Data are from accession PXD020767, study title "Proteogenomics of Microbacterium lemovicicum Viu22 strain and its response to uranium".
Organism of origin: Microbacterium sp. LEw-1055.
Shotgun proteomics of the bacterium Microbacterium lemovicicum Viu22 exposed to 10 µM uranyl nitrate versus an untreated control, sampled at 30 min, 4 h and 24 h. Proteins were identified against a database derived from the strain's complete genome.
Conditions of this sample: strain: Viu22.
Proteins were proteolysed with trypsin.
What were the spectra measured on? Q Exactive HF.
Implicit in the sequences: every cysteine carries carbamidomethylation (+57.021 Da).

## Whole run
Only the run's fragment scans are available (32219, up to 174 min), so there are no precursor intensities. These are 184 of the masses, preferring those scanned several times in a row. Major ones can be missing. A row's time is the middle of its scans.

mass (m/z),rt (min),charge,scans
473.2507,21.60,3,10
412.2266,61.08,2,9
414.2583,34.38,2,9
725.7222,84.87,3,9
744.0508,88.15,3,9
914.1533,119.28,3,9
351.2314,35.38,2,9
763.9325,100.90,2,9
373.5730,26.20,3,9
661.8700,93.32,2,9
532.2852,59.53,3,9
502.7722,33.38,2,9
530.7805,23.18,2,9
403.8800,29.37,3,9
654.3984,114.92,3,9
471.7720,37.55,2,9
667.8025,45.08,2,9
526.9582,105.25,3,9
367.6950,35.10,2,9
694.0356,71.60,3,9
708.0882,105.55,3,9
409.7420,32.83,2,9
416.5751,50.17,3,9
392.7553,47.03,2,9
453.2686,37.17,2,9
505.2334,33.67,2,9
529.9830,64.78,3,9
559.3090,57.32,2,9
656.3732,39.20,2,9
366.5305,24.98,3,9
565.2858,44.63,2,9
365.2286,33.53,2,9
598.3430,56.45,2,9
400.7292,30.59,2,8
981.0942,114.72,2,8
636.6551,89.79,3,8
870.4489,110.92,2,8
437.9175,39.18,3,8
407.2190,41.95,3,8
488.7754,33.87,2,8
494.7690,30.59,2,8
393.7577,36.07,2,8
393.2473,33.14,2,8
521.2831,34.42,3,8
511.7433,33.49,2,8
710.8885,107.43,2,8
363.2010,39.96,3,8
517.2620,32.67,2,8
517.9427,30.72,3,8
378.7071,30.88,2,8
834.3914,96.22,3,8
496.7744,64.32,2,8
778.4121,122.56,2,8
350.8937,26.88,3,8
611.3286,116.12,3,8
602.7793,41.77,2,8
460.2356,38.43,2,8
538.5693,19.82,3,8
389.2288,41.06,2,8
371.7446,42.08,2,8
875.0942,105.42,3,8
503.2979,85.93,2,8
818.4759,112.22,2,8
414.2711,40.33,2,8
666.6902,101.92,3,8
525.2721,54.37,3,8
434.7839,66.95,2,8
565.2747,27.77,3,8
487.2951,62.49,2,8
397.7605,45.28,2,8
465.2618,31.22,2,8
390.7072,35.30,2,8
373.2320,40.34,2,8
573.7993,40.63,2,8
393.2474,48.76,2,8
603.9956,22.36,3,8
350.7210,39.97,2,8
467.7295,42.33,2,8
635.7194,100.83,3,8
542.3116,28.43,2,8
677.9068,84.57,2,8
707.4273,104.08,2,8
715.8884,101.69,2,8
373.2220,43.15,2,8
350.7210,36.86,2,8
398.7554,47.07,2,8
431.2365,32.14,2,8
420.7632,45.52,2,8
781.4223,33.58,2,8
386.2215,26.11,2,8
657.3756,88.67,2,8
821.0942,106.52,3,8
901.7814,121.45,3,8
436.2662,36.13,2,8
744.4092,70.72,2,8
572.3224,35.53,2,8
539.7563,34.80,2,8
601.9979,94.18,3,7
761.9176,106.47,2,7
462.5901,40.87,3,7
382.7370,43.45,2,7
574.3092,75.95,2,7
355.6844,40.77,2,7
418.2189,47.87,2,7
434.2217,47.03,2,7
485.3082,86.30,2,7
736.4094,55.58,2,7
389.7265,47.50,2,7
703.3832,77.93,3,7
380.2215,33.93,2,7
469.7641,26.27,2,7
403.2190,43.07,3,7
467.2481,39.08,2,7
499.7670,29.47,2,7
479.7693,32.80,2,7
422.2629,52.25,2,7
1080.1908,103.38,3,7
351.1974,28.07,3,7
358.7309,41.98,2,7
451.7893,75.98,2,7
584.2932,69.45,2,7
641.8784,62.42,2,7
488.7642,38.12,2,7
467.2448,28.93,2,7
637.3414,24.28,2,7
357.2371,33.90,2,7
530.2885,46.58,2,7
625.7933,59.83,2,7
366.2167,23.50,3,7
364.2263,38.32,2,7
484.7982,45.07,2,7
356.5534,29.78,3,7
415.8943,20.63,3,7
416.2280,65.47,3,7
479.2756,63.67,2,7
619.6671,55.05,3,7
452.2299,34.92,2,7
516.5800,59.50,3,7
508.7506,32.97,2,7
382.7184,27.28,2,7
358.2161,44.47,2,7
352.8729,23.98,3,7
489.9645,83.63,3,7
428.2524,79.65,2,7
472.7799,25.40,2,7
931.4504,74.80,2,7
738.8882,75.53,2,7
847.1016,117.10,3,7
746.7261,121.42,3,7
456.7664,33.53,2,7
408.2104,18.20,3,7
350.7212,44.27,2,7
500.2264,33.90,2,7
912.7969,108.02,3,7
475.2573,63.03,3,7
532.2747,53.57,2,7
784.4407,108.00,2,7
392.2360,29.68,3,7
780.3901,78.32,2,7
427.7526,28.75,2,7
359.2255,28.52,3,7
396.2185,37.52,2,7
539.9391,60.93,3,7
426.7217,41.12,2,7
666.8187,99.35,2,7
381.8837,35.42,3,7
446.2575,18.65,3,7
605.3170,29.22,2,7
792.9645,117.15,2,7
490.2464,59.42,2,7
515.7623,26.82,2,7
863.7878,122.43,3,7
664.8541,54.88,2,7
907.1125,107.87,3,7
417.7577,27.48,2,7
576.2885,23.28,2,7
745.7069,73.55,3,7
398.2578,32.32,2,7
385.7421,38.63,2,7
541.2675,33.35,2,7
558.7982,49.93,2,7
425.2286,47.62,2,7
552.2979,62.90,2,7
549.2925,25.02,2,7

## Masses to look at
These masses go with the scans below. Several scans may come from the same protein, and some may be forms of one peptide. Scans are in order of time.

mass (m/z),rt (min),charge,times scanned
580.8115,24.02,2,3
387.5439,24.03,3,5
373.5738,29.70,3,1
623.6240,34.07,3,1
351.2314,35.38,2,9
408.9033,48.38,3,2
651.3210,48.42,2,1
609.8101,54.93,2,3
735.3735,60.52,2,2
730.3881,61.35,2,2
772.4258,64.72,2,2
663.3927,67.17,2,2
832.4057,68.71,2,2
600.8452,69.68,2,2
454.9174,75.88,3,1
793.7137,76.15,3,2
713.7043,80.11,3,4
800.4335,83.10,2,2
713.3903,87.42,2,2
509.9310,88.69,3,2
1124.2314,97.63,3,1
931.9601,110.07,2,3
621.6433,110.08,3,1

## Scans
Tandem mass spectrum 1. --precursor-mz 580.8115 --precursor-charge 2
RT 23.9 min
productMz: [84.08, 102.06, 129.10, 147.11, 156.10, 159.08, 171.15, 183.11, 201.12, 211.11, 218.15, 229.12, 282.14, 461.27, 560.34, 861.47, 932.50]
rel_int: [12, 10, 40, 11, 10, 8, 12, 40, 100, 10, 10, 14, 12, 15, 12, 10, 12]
Plausible peptides:
  EVASDVVDKAK, probability 0.99
Fragment assignments: 84.08 = imm. K-NH3; 102.06 = a1; 129.10 = y1-H2O; 147.11 = y1; 159.08 = int(AS); 201.12 = a2; 211.11 = b2-H2O; 218.15 = y2; 229.12 = b2; 282.14 = b3-H2O; 461.27 = y4; 560.34 = y5; 861.47 = y8; 932.50 = y9

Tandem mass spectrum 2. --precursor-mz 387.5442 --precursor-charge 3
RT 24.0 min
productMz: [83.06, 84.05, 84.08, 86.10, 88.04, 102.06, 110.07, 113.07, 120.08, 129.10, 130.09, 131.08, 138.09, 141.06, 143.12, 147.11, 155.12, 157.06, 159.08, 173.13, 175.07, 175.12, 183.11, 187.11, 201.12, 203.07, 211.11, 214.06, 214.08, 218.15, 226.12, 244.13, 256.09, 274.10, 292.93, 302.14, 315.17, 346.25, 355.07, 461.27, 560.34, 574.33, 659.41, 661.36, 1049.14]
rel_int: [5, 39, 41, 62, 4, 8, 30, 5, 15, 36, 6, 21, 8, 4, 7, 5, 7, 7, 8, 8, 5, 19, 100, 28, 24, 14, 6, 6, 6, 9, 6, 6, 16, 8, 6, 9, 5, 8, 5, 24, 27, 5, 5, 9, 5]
Same neutral mass as scan 1, in a different charge state and at about the same time. Recurring here: that scan's y1, y2, y4 and y5.
Plausible peptides:
  EVASDVVDKAK, probability 0.99
Fragment assignments: 84.05 = imm. E-H2O; 84.08 = imm. K-NH3; 88.04 = imm. D; 102.06 = a1; 129.10 = y1-H2O; 130.09 = y1-NH3; 147.11 = y1; 201.12 = a2; 211.11 = b2-H2O; 218.15 = y2; 346.25 = y3; 461.27 = y4; 560.34 = y5; 659.41 = y6

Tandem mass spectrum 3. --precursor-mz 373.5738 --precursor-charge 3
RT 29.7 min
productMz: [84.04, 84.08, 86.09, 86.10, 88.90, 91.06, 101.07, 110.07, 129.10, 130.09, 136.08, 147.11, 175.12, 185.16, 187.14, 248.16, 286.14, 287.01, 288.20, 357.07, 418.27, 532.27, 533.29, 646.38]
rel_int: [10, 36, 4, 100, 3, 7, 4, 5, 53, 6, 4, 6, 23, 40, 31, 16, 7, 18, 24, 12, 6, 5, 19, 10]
Plausible peptides: unknown

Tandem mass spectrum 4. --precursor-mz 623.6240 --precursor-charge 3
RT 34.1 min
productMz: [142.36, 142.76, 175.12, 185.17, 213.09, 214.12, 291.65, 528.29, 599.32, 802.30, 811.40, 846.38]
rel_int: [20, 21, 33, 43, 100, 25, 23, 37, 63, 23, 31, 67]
Plausible peptides:
  MALRDGSDPDPDAPANAR, probability 0.90
Fragment assignments: 175.12 = y1; 213.09 = int(DP); 291.65 = y6-NH3(2+); 528.29 = y5; 599.32 = y6; 811.40 = y8; 846.38 = b8

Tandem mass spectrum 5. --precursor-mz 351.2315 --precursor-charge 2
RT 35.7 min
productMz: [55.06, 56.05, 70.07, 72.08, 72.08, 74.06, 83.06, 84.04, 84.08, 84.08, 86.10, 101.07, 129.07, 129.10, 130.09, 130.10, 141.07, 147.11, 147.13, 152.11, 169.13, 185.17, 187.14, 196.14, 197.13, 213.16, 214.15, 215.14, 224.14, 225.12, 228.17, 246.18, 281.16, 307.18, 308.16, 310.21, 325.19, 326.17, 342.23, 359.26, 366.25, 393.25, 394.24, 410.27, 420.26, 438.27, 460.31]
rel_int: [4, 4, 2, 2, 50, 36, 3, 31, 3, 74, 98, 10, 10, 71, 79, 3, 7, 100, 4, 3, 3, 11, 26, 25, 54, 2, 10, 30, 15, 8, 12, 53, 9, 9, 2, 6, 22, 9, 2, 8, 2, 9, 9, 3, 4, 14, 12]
Plausible peptides: unassigned

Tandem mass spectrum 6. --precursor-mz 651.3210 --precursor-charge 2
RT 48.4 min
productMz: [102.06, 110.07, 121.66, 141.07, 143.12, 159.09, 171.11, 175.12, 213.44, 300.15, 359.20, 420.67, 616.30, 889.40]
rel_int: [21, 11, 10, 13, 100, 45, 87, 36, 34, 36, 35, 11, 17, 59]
Plausible peptides:
  GLEISADAADSPR, probability 0.99
Fragment assignments: 102.06 = imm. E; 143.12 = a2; 171.11 = b2; 175.12 = y1; 300.15 = b3; 359.20 = y3; 616.30 = y6; 889.40 = y9

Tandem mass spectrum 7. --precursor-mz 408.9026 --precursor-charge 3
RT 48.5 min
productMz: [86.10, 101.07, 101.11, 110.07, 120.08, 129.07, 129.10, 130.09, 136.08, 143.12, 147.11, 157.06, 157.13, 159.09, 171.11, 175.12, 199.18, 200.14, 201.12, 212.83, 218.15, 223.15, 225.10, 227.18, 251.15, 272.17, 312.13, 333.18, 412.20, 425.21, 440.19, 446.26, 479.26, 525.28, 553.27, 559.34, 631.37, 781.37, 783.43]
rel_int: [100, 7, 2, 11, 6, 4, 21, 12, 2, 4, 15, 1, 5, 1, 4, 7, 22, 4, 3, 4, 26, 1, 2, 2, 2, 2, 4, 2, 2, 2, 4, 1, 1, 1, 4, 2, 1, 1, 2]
Plausible peptides:
  LLGASSHILDAK, probability 0.99
Fragment assignments: 86.10 = imm. L/I; 101.07 = int(GA-CO); 101.11 = imm. K; 110.07 = imm. H; 129.07 = int(GA); 129.10 = y1-H2O; 130.09 = y1-NH3; 143.12 = int(LG-CO); 147.11 = y1; 171.11 = int(LG); 199.18 = a2; 200.14 = y2-H2O; 201.12 = y2-NH3; 218.15 = y2; 223.15 = int(HI-CO); 225.10 = int(SH); 227.18 = b2; 251.15 = int(HI); 312.13 = int(SSH); 333.18 = y3; 425.21 = int(SSHI); 446.26 = y4; 479.26 = int(HILD); 559.34 = y5; 783.43 = y7

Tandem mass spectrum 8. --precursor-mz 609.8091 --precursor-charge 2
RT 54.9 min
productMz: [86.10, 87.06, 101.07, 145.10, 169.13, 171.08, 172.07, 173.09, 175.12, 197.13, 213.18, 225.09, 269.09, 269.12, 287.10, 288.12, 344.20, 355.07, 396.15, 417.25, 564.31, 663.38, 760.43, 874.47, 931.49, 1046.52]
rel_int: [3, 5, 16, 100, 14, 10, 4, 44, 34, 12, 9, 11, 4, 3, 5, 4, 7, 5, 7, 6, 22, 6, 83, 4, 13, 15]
Plausible peptides:
  TADGNPVFLER, probability 0.99
Fragment assignments: 86.10 = imm. L/I; 87.06 = imm. N; 145.10 = a2; 169.13 = int(PV-CO); 172.07 = int(GN); 173.09 = b2; 175.12 = y1; 197.13 = int(PV); 287.10 = int(DGN); 288.12 = b3; 344.20 = int(PVF); 417.25 = y3; 564.31 = y4; 663.38 = y5; 760.43 = y6; 874.47 = y7; 931.49 = y8; 1046.52 = y9

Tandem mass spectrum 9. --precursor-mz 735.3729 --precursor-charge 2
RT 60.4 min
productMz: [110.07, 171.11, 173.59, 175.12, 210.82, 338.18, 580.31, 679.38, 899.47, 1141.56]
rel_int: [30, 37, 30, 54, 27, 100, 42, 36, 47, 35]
Plausible peptides:
  IGTGGGQGYVLEYR, probability 0.99
Fragment assignments: 171.11 = b2; 175.12 = y1; 338.18 = y2; 580.31 = y4; 679.38 = y5; 899.47 = y7; 1141.56 = y10

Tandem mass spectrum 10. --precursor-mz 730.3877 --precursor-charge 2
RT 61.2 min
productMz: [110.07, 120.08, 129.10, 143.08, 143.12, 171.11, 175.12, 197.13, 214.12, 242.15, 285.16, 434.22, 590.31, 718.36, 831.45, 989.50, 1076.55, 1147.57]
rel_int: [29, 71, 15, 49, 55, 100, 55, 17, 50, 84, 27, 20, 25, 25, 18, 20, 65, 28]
Plausible peptides:
  VAAAASSALQGVMQR, probability 0.99
Fragment assignments: 143.08 = int(AA); 143.12 = a2; 171.11 = b2; 175.12 = y1; 214.12 = int(AAA); 242.15 = b3; 285.16 = int(QGV); 434.22 = y3; 590.31 = y5; 718.36 = y6; 831.45 = y7; 1076.55 = y10; 1147.57 = y11

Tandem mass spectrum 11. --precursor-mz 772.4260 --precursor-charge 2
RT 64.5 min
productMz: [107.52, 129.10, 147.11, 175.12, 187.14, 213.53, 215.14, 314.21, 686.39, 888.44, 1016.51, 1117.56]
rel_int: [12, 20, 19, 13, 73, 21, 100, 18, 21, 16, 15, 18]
Plausible peptides:
  TIVLTGASDGIGAAAAR, probability 0.90
Fragment assignments: 175.12 = y1; 187.14 = a2; 215.14 = b2; 314.21 = b3; 686.39 = y8; 888.44 = y10; 1016.51 = y12; 1117.56 = y13

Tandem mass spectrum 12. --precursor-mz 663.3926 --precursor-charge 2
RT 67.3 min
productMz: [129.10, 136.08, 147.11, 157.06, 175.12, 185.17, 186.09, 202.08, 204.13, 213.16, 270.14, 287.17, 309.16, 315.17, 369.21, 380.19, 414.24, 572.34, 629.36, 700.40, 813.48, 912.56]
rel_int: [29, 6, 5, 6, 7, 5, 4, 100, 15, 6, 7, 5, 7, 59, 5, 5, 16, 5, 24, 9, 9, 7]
Plausible peptides:
  SNLVVLAGPTAVGK, probability 0.99
Fragment assignments: 129.10 = y1-H2O; 147.11 = y1; 185.17 = int(LV-CO); 202.08 = b2; 204.13 = y2; 213.16 = int(LV); 270.14 = int(PTA); 287.17 = a3; 315.17 = b3; 369.21 = int(PTAV); 414.24 = b4; 572.34 = y6; 629.36 = y7; 700.40 = y8; 813.48 = y9; 912.56 = y10

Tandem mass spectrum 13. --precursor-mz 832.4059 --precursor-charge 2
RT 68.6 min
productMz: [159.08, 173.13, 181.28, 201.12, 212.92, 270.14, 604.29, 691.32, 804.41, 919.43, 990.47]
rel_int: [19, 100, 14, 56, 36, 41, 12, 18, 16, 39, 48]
Plausible peptides:
  SLSATDVADLSGDDAVK, probability 0.90
Fragment assignments: 159.08 = int(SA); 173.13 = a2; 201.12 = b2; 270.14 = b3-H2O; 604.29 = y6; 691.32 = y7; 804.41 = y8; 919.43 = y9; 990.47 = y10

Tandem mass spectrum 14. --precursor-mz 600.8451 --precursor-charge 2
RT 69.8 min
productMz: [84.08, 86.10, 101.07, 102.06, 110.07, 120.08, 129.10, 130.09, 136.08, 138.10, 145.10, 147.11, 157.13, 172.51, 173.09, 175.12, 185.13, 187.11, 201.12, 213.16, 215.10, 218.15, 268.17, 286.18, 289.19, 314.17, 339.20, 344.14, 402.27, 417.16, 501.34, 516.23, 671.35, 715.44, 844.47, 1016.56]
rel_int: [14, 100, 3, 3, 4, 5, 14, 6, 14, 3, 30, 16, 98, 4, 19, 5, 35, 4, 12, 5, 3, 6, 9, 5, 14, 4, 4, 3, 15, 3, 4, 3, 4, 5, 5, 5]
Plausible peptides:
  AITAEDVVLAAK, probability 0.99
Fragment assignments: 84.08 = imm. K-NH3; 86.10 = imm. L/I; 102.06 = imm. E; 129.10 = y1-H2O; 130.09 = y1-NH3; 145.10 = int(TA-CO); 147.11 = y1; 157.13 = a2; 173.09 = int(TA); 185.13 = b2; 187.11 = int(DV-CO); 201.12 = y2-NH3; 213.16 = int(VL); 215.10 = int(DV); 218.15 = y2; 268.17 = b3-H2O; 286.18 = b3; 289.19 = y3; 314.17 = int(DVV); 339.20 = b4-H2O; 344.14 = int(EDV); 402.27 = y4; 417.16 = int(TAED); 501.34 = y5; 715.44 = y7; 844.47 = y8; 1016.56 = y10

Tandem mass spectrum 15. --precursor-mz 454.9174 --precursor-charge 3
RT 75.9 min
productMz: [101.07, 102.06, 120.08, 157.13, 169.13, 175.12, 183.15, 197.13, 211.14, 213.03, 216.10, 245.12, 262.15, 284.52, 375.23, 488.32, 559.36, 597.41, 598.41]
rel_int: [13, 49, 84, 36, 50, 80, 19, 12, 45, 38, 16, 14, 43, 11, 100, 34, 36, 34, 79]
Plausible peptides:
  LFQSGAAEAILSR, probability 0.90
Fragment assignments: 101.07 = imm. Q; 102.06 = imm. E; 120.08 = imm. F; 175.12 = y1; 216.10 = int(QS); 245.12 = y2-NH3; 262.15 = y2; 375.23 = y3; 488.32 = y4; 559.36 = y5

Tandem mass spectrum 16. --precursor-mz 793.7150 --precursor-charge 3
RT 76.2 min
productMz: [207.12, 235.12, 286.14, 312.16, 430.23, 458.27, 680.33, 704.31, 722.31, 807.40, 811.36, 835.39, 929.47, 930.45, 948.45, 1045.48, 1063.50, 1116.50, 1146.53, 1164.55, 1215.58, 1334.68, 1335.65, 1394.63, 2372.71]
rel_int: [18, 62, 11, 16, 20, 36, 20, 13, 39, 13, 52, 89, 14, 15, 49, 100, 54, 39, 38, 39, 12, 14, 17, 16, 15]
Plausible peptides:
  RGEDYTILDTVAPHMSYGPEK, probability 0.90
Fragment assignments: 207.12 = int(PH-CO); 235.12 = int(PH); 430.23 = y4; 680.33 = y6; 704.31 = b6-H2O; 722.31 = b6; 807.40 = a7; 811.36 = y7; 835.39 = b7; 1045.48 = y9; 1063.50 = b9; 1116.50 = y10; 1146.53 = b10-H2O; 1164.55 = b10; 1215.58 = y11

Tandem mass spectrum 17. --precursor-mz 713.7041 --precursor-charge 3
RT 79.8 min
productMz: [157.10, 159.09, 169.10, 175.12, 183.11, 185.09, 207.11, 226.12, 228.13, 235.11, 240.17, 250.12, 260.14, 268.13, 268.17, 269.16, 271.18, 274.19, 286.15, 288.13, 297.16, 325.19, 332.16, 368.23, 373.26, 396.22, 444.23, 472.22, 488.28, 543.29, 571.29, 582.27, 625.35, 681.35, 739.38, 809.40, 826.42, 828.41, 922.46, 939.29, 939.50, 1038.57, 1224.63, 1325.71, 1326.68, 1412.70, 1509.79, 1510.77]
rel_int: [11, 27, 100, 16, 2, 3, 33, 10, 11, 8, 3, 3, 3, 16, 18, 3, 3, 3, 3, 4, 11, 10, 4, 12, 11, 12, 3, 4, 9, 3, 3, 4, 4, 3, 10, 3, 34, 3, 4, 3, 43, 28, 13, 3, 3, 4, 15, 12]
Plausible peptides:
  AYPAVGAPSTWVLSNHDVVR, probability 0.99
Fragment assignments: 157.10 = int(VG); 159.09 = imm. W; 169.10 = int(PA); 175.12 = y1; 185.09 = int(PS); 207.11 = a2; 226.12 = int(GAP); 228.13 = int(AVG); 235.11 = b2; 260.14 = int(TW-CO); 268.17 = int(PAV); 274.19 = y2; 288.13 = int(TW); 325.19 = int(PAVG); 332.16 = b3; 373.26 = y3; 396.22 = int(PAVGA); 472.22 = int(PSTW); 488.28 = y4; 571.29 = int(PSTWV); 625.35 = y5; 739.38 = y6; 809.40 = y7-NH3; 826.42 = y7; 922.46 = y8-NH3; 939.50 = y8; 1038.57 = y9; 1224.63 = y10; 1325.71 = y11; 1412.70 = y12; 1509.79 = y13

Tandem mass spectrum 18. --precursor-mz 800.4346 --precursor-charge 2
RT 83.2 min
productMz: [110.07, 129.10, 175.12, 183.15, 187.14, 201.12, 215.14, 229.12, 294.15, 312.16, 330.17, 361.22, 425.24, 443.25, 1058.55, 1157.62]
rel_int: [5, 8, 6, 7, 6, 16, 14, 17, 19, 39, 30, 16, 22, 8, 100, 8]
Plausible peptides:
  EVTLVPIVSEGDVSR, probability 0.90
Fragment assignments: 175.12 = y1; 187.14 = int(TL-CO); 201.12 = a2; 215.14 = int(TL); 229.12 = b2; 312.16 = b3-H2O; 330.17 = b3; 361.22 = y3; 425.24 = b4-H2O; 443.25 = b4; 1058.55 = y10; 1157.62 = y11

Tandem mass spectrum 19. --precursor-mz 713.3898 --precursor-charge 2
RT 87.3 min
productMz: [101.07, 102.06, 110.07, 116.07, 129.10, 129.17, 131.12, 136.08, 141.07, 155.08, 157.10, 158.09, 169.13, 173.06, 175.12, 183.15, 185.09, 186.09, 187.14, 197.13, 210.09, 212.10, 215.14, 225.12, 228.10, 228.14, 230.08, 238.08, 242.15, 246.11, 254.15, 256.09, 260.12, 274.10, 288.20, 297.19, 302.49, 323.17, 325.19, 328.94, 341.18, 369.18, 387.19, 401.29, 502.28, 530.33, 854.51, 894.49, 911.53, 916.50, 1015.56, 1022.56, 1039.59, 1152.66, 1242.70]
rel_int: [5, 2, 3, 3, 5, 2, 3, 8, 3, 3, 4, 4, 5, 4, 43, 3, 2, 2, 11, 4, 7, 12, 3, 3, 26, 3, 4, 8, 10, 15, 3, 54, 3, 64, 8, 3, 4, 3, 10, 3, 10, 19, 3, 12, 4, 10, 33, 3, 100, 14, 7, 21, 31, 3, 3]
Plausible peptides:
  DGTLQGPNLELLR, probability 0.99
Fragment assignments: 101.07 = imm. Q; 102.06 = imm. E; 155.08 = int(GP); 158.09 = y1-NH3; 173.06 = b2; 175.12 = y1; 186.09 = int(QG); 187.14 = int(TL-CO); 197.13 = int(TL-H2O); 212.10 = int(PN); 215.14 = int(TL); 228.14 = int(NL); 242.15 = int(LQ); 246.11 = a3; 256.09 = b3-H2O; 274.10 = b3; 288.20 = y2; 325.19 = int(PNL); 369.18 = b4-H2O; 387.19 = b4; 401.29 = y3; 530.33 = y4; 854.51 = y7; 911.53 = y8; 1022.56 = y9-NH3; 1039.59 = y9
Probably mixed in: SPGGLVTALEPVMR, 2+, precursor 713.89. Ions: 185.09 = b2; 502.28 = y4; 916.50 = y8; 1015.56 = y9; 1242.70 = y12

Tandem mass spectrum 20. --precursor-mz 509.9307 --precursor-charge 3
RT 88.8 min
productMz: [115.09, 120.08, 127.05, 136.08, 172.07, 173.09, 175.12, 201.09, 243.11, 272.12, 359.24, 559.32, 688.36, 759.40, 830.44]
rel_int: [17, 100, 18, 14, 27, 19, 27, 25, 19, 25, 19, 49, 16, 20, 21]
Plausible peptides:
  GNAAAEAIAAEAEALR, probability 0.99
Fragment assignments: 172.07 = b2; 173.09 = int(AE-CO); 175.12 = y1; 201.09 = int(AE); 243.11 = b3; 272.12 = int(AAE); 359.24 = y3; 559.32 = y5; 688.36 = y6; 759.40 = y7; 830.44 = y8

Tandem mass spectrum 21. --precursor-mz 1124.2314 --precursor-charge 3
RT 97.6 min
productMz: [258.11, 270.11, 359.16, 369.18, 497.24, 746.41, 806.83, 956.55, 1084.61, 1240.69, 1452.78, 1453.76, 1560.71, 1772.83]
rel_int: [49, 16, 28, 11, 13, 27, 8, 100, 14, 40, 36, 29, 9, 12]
Plausible peptides:
  DAATPEYTEATLREEAGLPDGVQPIGGGSILSR, probability 0.60
Fragment assignments: 258.11 = b3; 270.11 = int(PDG); 359.16 = b4; 369.18 = int(PDGV); 497.24 = int(PDGVQ); 746.41 = y8; 956.55 = y10; 1084.61 = y11; 1240.69 = y13; 1452.78 = y15

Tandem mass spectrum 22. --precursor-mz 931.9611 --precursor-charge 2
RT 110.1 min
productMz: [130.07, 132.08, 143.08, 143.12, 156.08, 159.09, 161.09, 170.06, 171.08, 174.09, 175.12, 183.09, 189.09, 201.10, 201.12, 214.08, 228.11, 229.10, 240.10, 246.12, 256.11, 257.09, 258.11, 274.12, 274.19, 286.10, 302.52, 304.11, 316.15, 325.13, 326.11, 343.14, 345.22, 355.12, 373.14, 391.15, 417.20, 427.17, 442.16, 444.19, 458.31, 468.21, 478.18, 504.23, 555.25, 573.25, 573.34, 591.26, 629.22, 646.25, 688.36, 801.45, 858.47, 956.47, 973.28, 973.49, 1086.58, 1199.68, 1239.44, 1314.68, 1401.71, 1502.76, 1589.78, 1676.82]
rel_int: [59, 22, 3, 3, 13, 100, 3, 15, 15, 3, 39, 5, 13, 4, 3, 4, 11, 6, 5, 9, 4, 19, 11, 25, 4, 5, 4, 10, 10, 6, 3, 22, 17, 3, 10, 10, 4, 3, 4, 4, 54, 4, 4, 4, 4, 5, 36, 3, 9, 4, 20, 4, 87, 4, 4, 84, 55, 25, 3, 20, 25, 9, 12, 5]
Plausible peptides:
  WSSTSDLIDGIDDLAVR, probability 0.99
Fragment assignments: 159.09 = imm. W; 161.09 = int(ST-CO); 171.08 = int(ST-H2O); 175.12 = y1; 189.09 = int(ST); 246.12 = a2; 256.11 = b2-H2O; 274.12 = b2; 274.19 = y2; 286.10 = int(TSD-H2O); 304.11 = int(TSD); 316.15 = int(SDL); 343.14 = b3-H2O; 345.22 = y3; 391.15 = int(STSD); 417.20 = int(TSDL); 444.19 = b4-H2O; 458.31 = y4; 573.34 = y5; 646.25 = b6-H2O; 688.36 = y6; 801.45 = y7; 858.47 = y8; 956.47 = y9-NH3; 973.49 = y9; 1086.58 = y10; 1199.68 = y11; 1314.68 = y12; 1401.71 = y13; 1502.76 = y14; 1589.78 = y15; 1676.82 = y16

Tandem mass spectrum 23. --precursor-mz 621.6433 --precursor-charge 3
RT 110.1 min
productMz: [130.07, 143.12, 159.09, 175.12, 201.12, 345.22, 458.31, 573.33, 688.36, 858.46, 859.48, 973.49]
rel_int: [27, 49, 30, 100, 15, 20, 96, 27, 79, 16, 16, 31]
The same neutral mass as scan 22, at another charge and at about the same time. Shared peaks include that scan's y1, y3, y4, y5, y6, y8 and y9.
Plausible peptides:
  WSSTSDLIDGIDDLAVR, probability 0.90
Fragment assignments: 159.09 = imm. W; 175.12 = y1; 345.22 = y3; 458.31 = y4; 573.33 = y5; 688.36 = y6; 858.46 = y8; 973.49 = y9

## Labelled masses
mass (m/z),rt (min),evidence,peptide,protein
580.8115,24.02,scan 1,EVASDVVDKAK,-
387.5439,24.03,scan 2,EVASDVVDKAK,-
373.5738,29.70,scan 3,no label,-
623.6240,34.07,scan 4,MALRDGSDPDPDAPANAR,-
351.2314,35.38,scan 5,no label,-
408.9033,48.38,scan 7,LLGASSHILDAK,-
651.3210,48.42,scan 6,GLEISADAADSPR,-
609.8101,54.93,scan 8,TADGNPVFLER,-
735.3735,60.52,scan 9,IGTGGGQGYVLEYR,-
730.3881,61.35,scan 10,VAAAASSALQGVMQR,-
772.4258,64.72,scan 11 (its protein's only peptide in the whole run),TIVLTGASDGIGAAAAR,SDR family NAD(P)-dependent oxidoreductase (A0AAD3ZXH9) (rests on one peptide)
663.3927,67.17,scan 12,SNLVVLAGPTAVGK,-
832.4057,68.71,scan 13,SLSATDVADLSGDDAVK,-
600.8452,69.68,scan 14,AITAEDVVLAAK,-
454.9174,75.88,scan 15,LFQSGAAEAILSR,-
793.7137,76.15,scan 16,RGEDYTILDTVAPHMSYGPEK,-
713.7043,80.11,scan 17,AYPAVGAPSTWVLSNHDVVR,-
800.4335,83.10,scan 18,EVTLVPIVSEGDVSR,-
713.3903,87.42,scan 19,DGTLQGPNLELLR,-
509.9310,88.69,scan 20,GNAAAEAIAAEAEALR,-
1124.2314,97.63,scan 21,DAATPEYTEATLREEAGLPDGVQPIGGGSILSR (uncertain),-
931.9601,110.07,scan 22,WSSTSDLIDGIDDLAVR,-
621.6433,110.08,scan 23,WSSTSDLIDGIDDLAVR,-